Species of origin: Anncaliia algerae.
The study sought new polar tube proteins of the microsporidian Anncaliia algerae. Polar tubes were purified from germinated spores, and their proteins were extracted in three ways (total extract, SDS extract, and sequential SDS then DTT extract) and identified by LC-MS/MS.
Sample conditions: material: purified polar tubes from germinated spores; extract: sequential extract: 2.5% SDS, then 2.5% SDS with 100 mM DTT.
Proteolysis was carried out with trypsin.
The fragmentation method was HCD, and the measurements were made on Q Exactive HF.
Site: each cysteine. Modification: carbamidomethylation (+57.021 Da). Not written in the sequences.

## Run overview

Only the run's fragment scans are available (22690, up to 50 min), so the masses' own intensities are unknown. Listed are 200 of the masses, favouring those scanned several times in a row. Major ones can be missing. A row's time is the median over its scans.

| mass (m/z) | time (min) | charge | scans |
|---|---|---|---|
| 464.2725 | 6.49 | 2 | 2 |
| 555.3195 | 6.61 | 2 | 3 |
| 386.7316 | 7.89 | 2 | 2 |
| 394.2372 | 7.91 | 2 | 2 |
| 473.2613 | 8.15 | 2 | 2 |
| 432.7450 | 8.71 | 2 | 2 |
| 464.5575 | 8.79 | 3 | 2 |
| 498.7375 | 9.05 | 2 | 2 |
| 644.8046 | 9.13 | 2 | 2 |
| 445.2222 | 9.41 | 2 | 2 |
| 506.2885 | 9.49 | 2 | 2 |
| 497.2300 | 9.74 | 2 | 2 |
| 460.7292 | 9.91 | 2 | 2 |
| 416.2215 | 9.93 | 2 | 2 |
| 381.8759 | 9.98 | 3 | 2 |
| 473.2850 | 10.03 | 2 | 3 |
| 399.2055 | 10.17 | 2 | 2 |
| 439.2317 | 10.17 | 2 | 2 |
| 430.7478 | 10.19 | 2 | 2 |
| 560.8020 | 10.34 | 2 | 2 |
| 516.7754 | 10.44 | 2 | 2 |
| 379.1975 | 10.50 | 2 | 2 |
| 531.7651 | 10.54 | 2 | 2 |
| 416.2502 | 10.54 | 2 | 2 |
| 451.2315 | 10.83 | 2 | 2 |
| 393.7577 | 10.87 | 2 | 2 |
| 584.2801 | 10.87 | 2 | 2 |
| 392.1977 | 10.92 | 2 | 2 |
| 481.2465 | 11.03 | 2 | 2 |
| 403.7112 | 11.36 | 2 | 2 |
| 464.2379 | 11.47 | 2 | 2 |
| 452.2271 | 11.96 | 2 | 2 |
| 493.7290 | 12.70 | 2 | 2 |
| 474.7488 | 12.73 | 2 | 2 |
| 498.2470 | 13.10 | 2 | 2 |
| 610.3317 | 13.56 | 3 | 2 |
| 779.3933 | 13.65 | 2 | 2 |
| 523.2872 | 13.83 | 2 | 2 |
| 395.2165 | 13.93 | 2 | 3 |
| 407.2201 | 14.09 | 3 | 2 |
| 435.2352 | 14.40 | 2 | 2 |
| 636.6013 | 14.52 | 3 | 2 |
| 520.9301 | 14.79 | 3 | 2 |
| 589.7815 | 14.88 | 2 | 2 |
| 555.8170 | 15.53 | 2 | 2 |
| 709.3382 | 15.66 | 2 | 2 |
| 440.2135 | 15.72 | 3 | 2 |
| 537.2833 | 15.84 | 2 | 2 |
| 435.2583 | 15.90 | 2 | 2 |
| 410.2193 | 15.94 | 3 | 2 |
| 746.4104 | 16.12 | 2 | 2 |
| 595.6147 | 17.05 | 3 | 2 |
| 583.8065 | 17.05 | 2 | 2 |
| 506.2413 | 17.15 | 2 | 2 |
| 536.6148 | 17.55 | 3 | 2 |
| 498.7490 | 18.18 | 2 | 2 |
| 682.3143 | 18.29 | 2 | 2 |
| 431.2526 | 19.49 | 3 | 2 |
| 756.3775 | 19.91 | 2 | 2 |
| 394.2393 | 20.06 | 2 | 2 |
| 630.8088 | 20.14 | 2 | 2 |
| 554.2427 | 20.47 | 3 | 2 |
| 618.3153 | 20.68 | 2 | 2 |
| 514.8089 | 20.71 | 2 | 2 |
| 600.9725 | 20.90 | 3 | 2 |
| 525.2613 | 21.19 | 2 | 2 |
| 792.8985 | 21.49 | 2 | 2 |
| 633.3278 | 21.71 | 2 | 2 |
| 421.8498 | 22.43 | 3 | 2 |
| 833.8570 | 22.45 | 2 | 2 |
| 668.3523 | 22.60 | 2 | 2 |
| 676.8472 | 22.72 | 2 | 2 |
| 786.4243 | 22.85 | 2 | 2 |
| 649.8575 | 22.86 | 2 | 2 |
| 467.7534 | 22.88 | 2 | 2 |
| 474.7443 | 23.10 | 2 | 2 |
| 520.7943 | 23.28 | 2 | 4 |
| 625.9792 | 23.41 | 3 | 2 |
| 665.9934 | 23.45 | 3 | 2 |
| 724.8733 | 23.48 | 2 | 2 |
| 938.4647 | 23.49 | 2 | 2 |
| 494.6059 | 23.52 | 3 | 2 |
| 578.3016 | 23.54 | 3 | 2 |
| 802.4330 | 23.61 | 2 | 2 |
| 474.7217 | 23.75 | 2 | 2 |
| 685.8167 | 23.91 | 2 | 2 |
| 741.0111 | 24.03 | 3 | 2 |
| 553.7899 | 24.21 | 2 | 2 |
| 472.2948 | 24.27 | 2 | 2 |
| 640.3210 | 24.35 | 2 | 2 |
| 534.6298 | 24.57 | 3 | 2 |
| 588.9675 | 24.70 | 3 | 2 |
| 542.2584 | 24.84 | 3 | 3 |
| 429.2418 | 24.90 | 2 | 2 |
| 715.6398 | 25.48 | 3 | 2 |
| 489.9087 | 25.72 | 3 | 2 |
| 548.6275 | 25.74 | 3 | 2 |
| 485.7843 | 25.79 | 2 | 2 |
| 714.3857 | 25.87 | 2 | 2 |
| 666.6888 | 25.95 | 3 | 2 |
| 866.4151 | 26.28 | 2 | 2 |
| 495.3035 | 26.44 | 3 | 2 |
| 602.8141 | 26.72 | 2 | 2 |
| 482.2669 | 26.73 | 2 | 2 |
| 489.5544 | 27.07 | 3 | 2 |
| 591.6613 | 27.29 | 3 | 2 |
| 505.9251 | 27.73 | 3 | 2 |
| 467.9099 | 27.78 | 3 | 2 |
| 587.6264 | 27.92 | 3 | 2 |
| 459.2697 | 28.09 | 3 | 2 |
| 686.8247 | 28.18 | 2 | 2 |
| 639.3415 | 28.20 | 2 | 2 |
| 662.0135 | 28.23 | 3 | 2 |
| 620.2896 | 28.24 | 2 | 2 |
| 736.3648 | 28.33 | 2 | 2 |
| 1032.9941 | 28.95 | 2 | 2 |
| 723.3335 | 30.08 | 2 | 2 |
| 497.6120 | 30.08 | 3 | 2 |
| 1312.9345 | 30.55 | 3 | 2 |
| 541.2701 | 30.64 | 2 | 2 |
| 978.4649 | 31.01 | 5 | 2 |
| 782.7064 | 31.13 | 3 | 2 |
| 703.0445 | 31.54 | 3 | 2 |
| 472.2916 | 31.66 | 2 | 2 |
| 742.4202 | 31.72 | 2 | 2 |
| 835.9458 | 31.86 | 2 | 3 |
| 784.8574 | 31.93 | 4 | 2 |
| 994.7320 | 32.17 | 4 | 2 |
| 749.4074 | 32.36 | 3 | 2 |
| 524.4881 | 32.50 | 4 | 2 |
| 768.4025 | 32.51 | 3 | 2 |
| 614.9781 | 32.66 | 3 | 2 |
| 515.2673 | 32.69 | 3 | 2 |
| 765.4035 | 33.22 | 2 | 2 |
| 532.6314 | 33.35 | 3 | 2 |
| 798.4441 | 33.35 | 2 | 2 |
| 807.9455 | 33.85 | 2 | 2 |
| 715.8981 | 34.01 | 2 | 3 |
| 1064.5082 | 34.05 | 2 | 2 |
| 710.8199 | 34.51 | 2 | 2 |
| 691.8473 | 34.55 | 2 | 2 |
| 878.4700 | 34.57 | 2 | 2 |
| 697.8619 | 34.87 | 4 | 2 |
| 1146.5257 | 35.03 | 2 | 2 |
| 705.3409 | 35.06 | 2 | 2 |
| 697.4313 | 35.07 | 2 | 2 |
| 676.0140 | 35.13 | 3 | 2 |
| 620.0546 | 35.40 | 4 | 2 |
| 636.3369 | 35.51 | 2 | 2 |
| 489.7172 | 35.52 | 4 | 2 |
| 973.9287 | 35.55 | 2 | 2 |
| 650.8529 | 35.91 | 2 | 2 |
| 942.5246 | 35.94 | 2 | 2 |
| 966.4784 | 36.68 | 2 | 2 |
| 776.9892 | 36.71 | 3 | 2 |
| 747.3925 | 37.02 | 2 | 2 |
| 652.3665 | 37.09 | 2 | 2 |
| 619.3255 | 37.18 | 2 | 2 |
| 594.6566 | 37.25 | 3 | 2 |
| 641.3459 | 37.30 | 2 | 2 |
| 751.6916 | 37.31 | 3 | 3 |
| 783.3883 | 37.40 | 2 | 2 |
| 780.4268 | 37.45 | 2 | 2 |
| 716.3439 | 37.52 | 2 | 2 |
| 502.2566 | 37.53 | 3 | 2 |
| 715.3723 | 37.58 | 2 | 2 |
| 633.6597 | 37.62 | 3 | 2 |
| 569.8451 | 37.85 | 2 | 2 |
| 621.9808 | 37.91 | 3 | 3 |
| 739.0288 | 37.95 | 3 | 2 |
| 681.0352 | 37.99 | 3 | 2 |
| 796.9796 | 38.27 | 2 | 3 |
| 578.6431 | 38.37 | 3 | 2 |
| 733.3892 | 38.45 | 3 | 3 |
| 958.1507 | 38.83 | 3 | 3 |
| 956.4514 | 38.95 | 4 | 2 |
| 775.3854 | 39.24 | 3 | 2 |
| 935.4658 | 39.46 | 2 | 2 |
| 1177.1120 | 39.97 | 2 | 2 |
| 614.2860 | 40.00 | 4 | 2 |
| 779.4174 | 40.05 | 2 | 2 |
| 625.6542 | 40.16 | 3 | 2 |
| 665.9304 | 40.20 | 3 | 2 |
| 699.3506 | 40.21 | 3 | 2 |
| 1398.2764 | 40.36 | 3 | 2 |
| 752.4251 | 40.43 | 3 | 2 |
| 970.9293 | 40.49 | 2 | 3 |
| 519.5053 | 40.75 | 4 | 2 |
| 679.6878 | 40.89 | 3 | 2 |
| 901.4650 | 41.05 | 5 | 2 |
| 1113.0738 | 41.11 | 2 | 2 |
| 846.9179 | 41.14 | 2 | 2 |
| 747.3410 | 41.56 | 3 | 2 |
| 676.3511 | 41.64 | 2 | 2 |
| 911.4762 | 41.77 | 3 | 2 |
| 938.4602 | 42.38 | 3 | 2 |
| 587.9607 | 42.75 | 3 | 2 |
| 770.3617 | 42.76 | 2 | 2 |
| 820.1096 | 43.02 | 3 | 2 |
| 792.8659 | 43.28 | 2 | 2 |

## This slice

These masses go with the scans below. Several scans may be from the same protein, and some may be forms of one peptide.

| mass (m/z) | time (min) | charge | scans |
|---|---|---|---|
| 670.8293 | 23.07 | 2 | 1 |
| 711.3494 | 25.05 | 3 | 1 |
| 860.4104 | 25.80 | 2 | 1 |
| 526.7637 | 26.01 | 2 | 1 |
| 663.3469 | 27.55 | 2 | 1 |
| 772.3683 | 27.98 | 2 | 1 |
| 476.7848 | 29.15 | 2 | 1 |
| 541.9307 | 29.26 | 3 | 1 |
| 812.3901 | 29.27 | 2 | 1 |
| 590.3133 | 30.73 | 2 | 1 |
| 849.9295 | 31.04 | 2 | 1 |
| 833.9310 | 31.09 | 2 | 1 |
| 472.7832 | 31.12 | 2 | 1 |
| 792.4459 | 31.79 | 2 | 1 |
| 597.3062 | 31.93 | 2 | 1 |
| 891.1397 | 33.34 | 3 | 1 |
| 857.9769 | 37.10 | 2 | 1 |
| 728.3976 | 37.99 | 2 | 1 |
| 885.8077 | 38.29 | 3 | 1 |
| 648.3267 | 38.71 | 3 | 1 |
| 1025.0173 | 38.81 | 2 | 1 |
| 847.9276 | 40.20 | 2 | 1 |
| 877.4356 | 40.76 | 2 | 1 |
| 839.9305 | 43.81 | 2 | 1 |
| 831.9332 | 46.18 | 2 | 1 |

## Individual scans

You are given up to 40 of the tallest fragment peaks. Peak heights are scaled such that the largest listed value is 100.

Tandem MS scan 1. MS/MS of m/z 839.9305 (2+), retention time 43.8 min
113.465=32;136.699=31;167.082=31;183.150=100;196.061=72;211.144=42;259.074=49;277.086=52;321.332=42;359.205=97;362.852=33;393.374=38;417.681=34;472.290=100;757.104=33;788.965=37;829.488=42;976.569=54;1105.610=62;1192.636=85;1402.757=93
Best match: EM(+15.99)PLSEFMLLLPSR
Estimated confidence: almost certain, 99%
Lower-ranked matches: none in contention
Ions assigned:
183.150 int PL-CO
211.144 int PL
259.074 b2-H2O
277.086 b2
359.205 y3
472.290 y4
829.488 y7
976.569 y8
1105.610 y9
1192.636 y10
1402.757 y12

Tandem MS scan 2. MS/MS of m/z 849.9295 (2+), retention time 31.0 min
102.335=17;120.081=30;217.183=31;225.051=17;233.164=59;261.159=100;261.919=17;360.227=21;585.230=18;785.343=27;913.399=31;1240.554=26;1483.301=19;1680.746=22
Best match: FLVVNNVQSLYCDK
Estimated confidence: highly likely, 90%
Lower-ranked matches: none in contention
Ions assigned:
120.081 F immonium
233.164 a2
261.159 b2
360.227 b3
585.230 y4
785.343 y6
913.399 y7
1240.554 y10

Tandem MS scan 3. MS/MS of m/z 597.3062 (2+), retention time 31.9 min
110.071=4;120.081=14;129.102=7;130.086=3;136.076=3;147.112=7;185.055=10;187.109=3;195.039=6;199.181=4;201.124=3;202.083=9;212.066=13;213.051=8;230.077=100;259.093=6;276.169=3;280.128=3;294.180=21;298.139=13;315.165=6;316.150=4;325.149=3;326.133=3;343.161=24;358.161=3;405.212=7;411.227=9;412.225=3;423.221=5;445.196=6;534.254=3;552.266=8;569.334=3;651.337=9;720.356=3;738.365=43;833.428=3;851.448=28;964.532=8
Best match: DNLLSVEEFK
Estimated confidence: almost certain, 99%
Lower-ranked matches: none in contention
Ions assigned:
120.081 F immonium
129.102 y1-H2O
130.086 y1-NH3
147.112 y1
187.109 int SV
201.124 int LS
202.083 a2
212.066 b2-H2O
213.051 b2-NH3
230.077 b2
259.093 int EE
276.169 y2-H2O
294.180 y2
298.139 int SVE-H2O
315.165 a3
316.150 int SVE
325.149 b3-H2O
326.133 b3-NH3
343.161 b3
358.161 int VEE
405.212 y3-H2O
423.221 y3
534.254 y4-H2O
552.266 y4
651.337 y5
720.356 y6-H2O
738.365 y6
851.448 y7
964.532 y8

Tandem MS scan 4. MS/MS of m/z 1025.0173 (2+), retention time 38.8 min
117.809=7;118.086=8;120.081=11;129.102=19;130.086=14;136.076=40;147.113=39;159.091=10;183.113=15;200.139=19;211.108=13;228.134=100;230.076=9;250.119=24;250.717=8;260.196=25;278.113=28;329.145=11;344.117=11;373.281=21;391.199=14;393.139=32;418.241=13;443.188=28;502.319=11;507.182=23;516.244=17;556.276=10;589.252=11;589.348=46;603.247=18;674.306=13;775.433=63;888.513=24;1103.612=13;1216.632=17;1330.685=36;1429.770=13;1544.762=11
Best match: INYNDVNNDVIWSEIIK
Estimated confidence: almost certain, 99%
Lower-ranked matches: none in contention
Ions assigned:
129.102 y1-H2O
130.086 y1-NH3
136.076 Y immonium
147.113 y1
159.091 W immonium
200.139 a2
211.108 b2-NH3
228.134 b2
230.076 int ND
250.119 int NY-CO
260.196 y2
278.113 int NY
329.145 int NDV
344.117 int NND
373.281 y3
391.199 b3
393.139 int YND
443.188 int NDVN
502.319 y4
507.182 int NYND
516.244 int IWSE
589.348 y5
603.247 b5-NH3
775.433 y6
888.513 y7
1330.685 y11
1429.770 y12

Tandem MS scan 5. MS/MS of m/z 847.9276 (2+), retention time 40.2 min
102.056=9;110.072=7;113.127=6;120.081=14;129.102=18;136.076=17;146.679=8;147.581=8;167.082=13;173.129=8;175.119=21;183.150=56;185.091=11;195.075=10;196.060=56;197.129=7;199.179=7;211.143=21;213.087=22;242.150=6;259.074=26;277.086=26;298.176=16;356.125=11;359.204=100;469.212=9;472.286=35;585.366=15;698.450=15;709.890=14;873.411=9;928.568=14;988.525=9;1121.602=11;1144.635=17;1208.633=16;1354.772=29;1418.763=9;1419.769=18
Against scan 1, the neutral mass is about 15.99 Da heavier. The peaks in common include that scan's b2, y3 and y4. Shifted by that mass: that scan's y9 to 1121.602, y10 to 1208.633, y12 to 1418.763.
Best match: EM(+15.99)PLSEFM(+15.99)LLLPSR
Estimated confidence: almost certain, 99%
Lower-ranked matches: none in contention
Ions assigned:
102.056 a1
120.081 F immonium
167.082 int PS-H2O
175.119 y1
183.150 int PL-CO
185.091 int PS
211.143 int PL
213.087 b2-CH4SO
259.074 b2-H2O
277.086 b2
298.176 int PLS
356.125 b3-H2O
359.204 y3
469.212 b4-H2O
472.286 y4
585.366 y5
698.450 y6
709.890 y12++
1121.602 y9
1144.635 y10-CH4SO
1208.633 y10
1354.772 y12-CH4SO
1418.763 y12

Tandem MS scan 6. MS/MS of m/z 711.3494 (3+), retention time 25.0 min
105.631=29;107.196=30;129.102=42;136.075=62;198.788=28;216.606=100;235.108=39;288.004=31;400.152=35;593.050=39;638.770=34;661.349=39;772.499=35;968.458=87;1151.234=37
Best match: KPMVYAYDPVGSYDSVNVK
Estimated confidence: about even, 60%
Lower-ranked matches: none in contention
Ions assigned:
129.102 y1-H2O
136.075 Y immonium
661.349 y6
968.458 b8

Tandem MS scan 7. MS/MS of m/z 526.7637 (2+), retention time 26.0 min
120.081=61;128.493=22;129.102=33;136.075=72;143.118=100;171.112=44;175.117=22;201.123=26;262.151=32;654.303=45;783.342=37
Best match: GIVEFMNSR
Estimated confidence: almost certain, 99%
Lower-ranked matches: none in contention
Ions assigned:
120.081 F immonium
143.118 a2
171.112 b2
175.117 y1
262.151 y2
654.303 y5
783.342 y6

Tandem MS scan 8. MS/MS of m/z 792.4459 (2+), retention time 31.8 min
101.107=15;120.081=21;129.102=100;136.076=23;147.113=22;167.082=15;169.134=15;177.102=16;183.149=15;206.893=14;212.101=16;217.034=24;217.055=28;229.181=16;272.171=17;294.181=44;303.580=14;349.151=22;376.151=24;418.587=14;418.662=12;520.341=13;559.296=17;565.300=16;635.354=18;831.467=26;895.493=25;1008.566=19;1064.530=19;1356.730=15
Best match: KVYANLPYDIIFK
Estimated confidence: almost certain, 99%
Lower-ranked matches: none in contention
Ions assigned:
101.107 a1
120.081 F immonium
129.102 y1-H2O
136.076 Y immonium
147.113 y1
294.181 y2
349.151 int YAN
376.151 int PYD
520.341 y4
559.296 b5-NH3
895.493 y7
1008.566 y8
1064.530 b9
1356.730 y11

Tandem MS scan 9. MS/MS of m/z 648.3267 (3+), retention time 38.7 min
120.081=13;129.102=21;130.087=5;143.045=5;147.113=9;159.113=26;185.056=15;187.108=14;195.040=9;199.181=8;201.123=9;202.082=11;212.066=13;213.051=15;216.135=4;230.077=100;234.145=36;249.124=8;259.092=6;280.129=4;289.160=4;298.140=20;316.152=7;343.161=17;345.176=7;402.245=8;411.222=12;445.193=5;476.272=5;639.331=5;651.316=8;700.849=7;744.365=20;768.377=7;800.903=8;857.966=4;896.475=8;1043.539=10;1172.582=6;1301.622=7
Relative to scan 3, this peptide measures about 749.36 Da heavier. Shared peaks include that scan's b2, b3 and y1. Shifted by that mass: scan 3's y2 to 1043.539 (y8 here), y3 to 1172.582 (y9 here), y4 to 1301.622 (y10 here).
Best match: DNLLSVEEFKEYLESK
Estimated confidence: almost certain, 99%
Lower-ranked matches: none in contention
Ions assigned:
120.081 F immonium
129.102 y1-H2O
130.087 y1-NH3
147.113 y1
159.113 int SV-CO
187.108 int SV
201.123 int LS
202.082 a2
212.066 b2-H2O
213.051 b2-NH3
216.135 y2-H2O
230.077 b2
234.145 y2
259.092 int EE
298.140 int SVE-H2O
316.152 int SVE
343.161 b3
345.176 y3-H2O
445.193 int SVEE
476.272 y4
639.331 y5
651.316 y10++
700.849 y11++
744.365 y12++
768.377 y6
800.903 y13++
896.475 y7
1043.539 y8
1172.582 y9
1301.622 y10

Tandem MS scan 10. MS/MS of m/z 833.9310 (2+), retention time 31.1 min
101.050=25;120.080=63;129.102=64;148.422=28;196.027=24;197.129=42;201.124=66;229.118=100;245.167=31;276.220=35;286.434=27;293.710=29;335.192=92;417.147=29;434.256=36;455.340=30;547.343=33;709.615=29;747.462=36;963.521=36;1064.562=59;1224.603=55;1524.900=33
Best match: IDLTCTSESIIVSTK
Estimated confidence: almost certain, 99%
Lower-ranked matches: none in contention
Ions assigned:
129.102 y1-H2O
201.124 a2
229.118 b2
335.192 y3
434.256 y4
547.343 y5
747.462 y7
963.521 y9
1064.562 y10
1224.603 y11

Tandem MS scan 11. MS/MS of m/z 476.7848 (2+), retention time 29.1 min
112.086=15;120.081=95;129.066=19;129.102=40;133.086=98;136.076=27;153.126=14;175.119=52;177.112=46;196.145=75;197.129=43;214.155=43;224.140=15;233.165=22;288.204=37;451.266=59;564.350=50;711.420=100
Best match: QIFLYLR
Estimated confidence: almost certain, 99%
Lower-ranked matches: none in contention
Ions assigned:
112.086 R-NH3 immonium
120.081 F immonium
136.076 Y immonium
175.119 y1
214.155 a2
224.140 b2-H2O
288.204 y2
451.266 y3
564.350 y4
711.420 y5

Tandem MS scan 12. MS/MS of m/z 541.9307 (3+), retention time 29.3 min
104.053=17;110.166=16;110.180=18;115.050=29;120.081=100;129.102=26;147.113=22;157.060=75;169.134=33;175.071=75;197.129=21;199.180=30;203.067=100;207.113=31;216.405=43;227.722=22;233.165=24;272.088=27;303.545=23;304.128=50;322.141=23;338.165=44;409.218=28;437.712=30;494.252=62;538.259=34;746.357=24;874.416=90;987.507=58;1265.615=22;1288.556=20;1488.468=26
Best match: SDSSFLLGAAHEFSR
Estimated confidence: almost certain, 99%
Lower-ranked matches: none in contention
Ions assigned:
120.081 F immonium
175.071 a2
203.067 b2
272.088 b3-H2O
304.128 int SSF-H2O
322.141 int SSF
338.165 y5++
409.218 y3
437.712 y8++
494.252 y9++
538.259 y4
746.357 y6
874.416 y8
987.507 y9

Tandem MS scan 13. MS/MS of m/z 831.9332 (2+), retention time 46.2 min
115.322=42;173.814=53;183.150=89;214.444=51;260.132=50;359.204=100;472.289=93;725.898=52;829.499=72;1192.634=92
Relative to scan 1, the neutral mass is about 15.99 Da lighter. Shared peaks include that scan's y3, y4, y7 and y10.
Best match: EMPLSEFMLLLPSR
Estimated confidence: highly likely, 90%
Lower-ranked matches: none in contention
Ions assigned:
359.204 y3
472.289 y4
829.499 y7
1192.634 y10

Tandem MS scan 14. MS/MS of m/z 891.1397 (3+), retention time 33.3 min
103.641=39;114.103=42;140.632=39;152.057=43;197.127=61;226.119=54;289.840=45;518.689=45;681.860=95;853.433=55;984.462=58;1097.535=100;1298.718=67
Best match: VVNTHSNTMIIVPQM(+15.99)VGNIIGVYR
Estimated confidence: about even, 60%
Lower-ranked matches: none in contention
Ions assigned:
197.127 int VP
226.119 int PQ
681.860 y12++
853.433 b8
984.462 b9
1097.535 b10
1298.718 y12-CH4SO

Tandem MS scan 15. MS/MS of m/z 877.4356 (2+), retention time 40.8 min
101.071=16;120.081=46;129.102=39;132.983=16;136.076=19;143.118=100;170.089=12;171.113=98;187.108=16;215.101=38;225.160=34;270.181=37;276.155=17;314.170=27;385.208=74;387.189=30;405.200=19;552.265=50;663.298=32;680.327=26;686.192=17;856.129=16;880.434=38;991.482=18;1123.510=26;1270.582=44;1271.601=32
Best match: GIVDVFDQSIQFEEK
Estimated confidence: almost certain, 99%
Lower-ranked matches: none in contention
Ions assigned:
101.071 Q immonium
120.081 F immonium
129.102 y1-H2O
143.118 a2
171.113 b2
187.108 int VD-CO
215.101 int VD
270.181 b3
276.155 y2
314.170 int VDV
385.208 b4
387.189 y3-H2O
405.200 y3
552.265 y4
663.298 y5-NH3
680.327 y5
880.434 y7
991.482 y8-NH3
1123.510 y9
1270.582 y10

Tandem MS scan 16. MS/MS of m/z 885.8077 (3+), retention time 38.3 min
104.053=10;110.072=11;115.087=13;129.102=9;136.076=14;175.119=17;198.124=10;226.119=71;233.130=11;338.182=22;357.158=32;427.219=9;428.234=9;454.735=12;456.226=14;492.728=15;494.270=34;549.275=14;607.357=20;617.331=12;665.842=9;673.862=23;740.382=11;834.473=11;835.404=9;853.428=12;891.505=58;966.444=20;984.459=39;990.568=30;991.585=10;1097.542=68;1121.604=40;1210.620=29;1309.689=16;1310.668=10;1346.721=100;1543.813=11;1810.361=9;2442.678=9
Best match: VVNTHSNTMIIVPQMVGNIIGVYR
Estimated confidence: almost certain, 99%
Lower-ranked matches: none in contention
Ions assigned:
104.053 M immonium
110.072 H immonium
136.076 Y immonium
175.119 y1
198.124 int PQ-CO
226.119 int PQ
338.182 y2
357.158 int PQM
427.219 b8++
456.226 int VPQM
492.728 b9++
494.270 y4
549.275 b10++
607.357 y5
673.862 y12++
834.473 y7
835.404 b8-H2O
853.428 b8
891.505 y8
966.444 b9-H2O
984.459 b9
990.568 y9
1097.542 b10
1121.604 y10
1210.620 b11
1309.689 b12
1346.721 y12

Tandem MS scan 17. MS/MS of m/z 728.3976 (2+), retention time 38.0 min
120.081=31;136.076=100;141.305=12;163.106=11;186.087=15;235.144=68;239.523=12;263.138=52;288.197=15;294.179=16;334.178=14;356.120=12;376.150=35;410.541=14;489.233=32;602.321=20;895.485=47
Best match: VYANLPYDIIFK
Estimated confidence: highly likely, 90%
Lower-ranked matches: none in contention
Ions assigned:
120.081 F immonium
136.076 Y immonium
186.087 int AN
235.144 a2
263.138 b2
294.179 y2
334.178 b3
376.150 int PYD
489.233 int LPYD
602.321 int PYDII
895.485 y7

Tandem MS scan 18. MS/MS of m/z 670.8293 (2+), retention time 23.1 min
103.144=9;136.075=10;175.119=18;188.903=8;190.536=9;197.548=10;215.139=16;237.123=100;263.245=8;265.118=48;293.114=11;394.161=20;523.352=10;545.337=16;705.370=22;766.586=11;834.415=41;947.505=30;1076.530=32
Best match: TYEIECSALVR
Estimated confidence: almost certain, 99%
Lower-ranked matches: none in contention
Ions assigned:
136.075 Y immonium
175.119 y1
237.123 a2
265.118 b2
293.114 int YE
394.161 b3
545.337 y5
705.370 y6
834.415 y7
947.505 y8
1076.530 y9

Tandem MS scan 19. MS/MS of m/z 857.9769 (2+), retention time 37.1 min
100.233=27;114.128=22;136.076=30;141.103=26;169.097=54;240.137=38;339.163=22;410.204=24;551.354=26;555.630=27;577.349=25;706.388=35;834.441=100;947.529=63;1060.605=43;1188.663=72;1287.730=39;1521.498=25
Best match: APASTVQLLGAEAALFR
Estimated confidence: almost certain, 99%
Lower-ranked matches: none in contention
Ions assigned:
141.103 a2
169.097 b2
240.137 b3
410.204 b5-H2O
577.349 y5
706.388 y6
834.441 y8
947.529 y9
1060.605 y10
1188.663 y11
1287.730 y12

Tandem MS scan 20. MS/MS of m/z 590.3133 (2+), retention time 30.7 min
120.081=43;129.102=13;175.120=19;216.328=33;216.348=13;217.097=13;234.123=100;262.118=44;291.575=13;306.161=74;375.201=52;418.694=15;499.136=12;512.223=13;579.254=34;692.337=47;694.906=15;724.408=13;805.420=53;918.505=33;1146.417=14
Best match: NFIIIASDMR
Estimated confidence: almost certain, 99%
Lower-ranked matches: none in contention
Ions assigned:
120.081 F immonium
175.120 y1
234.123 a2
262.118 b2
306.161 y2
375.201 b3
579.254 y5
692.337 y6
805.420 y7
918.505 y8

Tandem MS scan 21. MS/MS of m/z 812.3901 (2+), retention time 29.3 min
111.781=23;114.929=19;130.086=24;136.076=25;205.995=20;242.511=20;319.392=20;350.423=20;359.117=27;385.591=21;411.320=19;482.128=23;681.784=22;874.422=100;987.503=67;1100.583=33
Best match: SDSSFLLGAAHEFSR
Estimated confidence: about even, 60%
Lower-ranked matches: none in contention
Ions assigned:
359.117 b4-H2O
874.422 y8
987.503 y9
1100.583 y10

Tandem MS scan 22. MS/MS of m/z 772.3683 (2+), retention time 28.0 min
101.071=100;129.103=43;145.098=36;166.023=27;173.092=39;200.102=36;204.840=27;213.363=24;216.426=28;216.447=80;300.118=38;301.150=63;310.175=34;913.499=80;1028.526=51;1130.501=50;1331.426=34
Best match: TAQLSDFDDQLYK
Estimated confidence: highly likely, 90%
Lower-ranked matches: none in contention
Ions assigned:
101.071 Q immonium
129.103 y1-H2O
145.098 a2
173.092 b2
301.150 b3
310.175 y2
1130.501 y9

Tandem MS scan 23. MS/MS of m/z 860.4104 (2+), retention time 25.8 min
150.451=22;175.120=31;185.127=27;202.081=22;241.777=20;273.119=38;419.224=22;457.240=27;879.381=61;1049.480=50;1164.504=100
Best match: ALSNAVDGICAACEIR
Estimated confidence: highly likely, 90%
Lower-ranked matches: none in contention
Ions assigned:
175.120 y1
185.127 b2
202.081 int SN
273.119 int SNA
457.240 b5
879.381 y7
1049.480 y9
1164.504 y10

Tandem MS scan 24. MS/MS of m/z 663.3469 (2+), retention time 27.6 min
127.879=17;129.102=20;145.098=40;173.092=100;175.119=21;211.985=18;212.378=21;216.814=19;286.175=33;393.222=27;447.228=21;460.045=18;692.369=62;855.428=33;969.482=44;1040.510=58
Best match: TALANYAVEFAR
Estimated confidence: almost certain, 99%
Lower-ranked matches: none in contention
Ions assigned:
145.098 a2
173.092 b2
175.119 y1
286.175 b3
393.222 y3
692.369 y6
855.428 y7
969.482 y8
1040.510 y9

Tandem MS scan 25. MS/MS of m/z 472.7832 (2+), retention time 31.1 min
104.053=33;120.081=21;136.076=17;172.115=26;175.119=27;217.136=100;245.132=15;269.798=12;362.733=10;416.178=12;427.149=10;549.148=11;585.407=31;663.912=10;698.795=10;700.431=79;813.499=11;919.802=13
Best match: MIDIALIR
Estimated confidence: highly likely, 90%
Lower-ranked matches: none in contention
Ions assigned:
104.053 M immonium
175.119 y1
217.136 a2
245.132 b2
585.407 y5
700.431 y6

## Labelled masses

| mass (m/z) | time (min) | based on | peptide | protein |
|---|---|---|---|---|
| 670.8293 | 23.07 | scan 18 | TYEIECSALVR | Large ribosomal subunit protein eL22 (A0A059EW18) |
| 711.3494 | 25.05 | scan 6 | KPMVYAYDPVGSYDSVNVK (uncertain) | Proteasome subunit beta (A0A059F367), if the peptide is right |
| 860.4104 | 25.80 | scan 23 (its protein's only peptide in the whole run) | ALSNAVDGICAACEIR | V-ATPase proteolipid subunit C-like domain-containing protein (A0A059F378) (rests on one peptide) |
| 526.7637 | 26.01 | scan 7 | GIVEFMNSR | Ferritin (A0A059F379) |
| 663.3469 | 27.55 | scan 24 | TALANYAVEFAR | serine--tRNA ligase (A0A059EWD4) |
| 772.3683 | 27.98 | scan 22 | TAQLSDFDDQLYK | serine--tRNA ligase (A0A059EWD4) |
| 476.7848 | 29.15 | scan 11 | QIFLYLR | Signal peptidase complex subunit 3 (A0A059F5D6) |
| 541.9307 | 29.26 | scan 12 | SDSSFLLGAAHEFSR | Nop domain-containing protein (A0A059F638) |
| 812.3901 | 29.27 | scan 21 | SDSSFLLGAAHEFSR (uncertain) | Nop domain-containing protein (A0A059F638), if the peptide is right |
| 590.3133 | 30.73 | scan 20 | NFIIIASDMR | Proteasome subunit beta (A0A059F367) |
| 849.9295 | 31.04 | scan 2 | FLVVNNVQSLYCDK | Nop domain-containing protein (A0A059F638) |
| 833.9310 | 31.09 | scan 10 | IDLTCTSESIIVSTK | Large ribosomal subunit protein eL22 (A0A059EW18) |
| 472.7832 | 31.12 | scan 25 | MIDIALIR | serine--tRNA ligase (A0A059EWD4) |
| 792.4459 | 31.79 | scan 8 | KVYANLPYDIIFK | serine--tRNA ligase (A0A059EWD4) |
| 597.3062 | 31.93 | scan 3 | DNLLSVEEFK | Large ribosomal subunit protein eL22 (A0A059EW18) |
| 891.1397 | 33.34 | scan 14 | VVNTHSNTMIIVPQM(+15.99)VGNIIGVYR (uncertain) | Ribosomal protein S19 (A0A059F488), if the peptide is right |
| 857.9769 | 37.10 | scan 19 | APASTVQLLGAEAALFR | Nop domain-containing protein (A0A059F638) |
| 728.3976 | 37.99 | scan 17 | VYANLPYDIIFK | serine--tRNA ligase (A0A059EWD4) |
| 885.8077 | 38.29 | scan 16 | VVNTHSNTMIIVPQMVGNIIGVYR | Ribosomal protein S19 (A0A059F488) |
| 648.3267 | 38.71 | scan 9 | DNLLSVEEFKEYLESK | Large ribosomal subunit protein eL22 (A0A059EW18) |
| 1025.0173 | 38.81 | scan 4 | INYNDVNNDVIWSEIIK | Signal peptidase complex subunit 3 (A0A059F5D6) |
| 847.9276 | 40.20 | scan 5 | EM(+15.99)PLSEFM(+15.99)LLLPSR | Ribosomal protein S19 (A0A059F488) |
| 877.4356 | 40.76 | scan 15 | GIVDVFDQSIQFEEK | Ferritin (A0A059F379) |
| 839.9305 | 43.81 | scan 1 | EM(+15.99)PLSEFMLLLPSR | Ribosomal protein S19 (A0A059F488) |
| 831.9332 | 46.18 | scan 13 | EMPLSEFMLLLPSR | Ribosomal protein S19 (A0A059F488) |

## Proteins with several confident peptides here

- Scans 1, 5, 13 and 16: 2 peptides of Ribosomal protein S19 (H312_00826, A0A059F488). These scans cover residues 29-42 and 78-101 of its 148 residues. Scan 14 may belong here too.
- Scans 2, 12 and 19: 3 peptides of Nop domain-containing protein (H312_00104, A0A059F638). These scans cover residues 73-86, 119-133 and 306-322 of its 409 residues. Scan 21 may belong here too.
- Scans 3, 9, 10 and 18: 4 peptides of Large ribosomal subunit protein eL22 (H312_03380, A0A059EW18). These scans cover residues 11-37 and 51-65 of its 116 residues.
- Scans 4 and 11: 2 peptides of Signal peptidase complex subunit 3 (H312_00151, A0A059F5D6). These scans cover residues 70-93 of its 163 residues.
- Scans 7 and 15: 2 peptides of Ferritin (H312_00969, A0A059F379). These scans cover residues 60-68 and 86-100 of its 166 residues.
- Scans 8, 17, 22, 24 and 25: 5 peptides of serine--tRNA ligase (H312_03435, A0A059EWD4). These scans cover residues 1-8, 136-148, 178-189 and 210-222 of its 427 residues.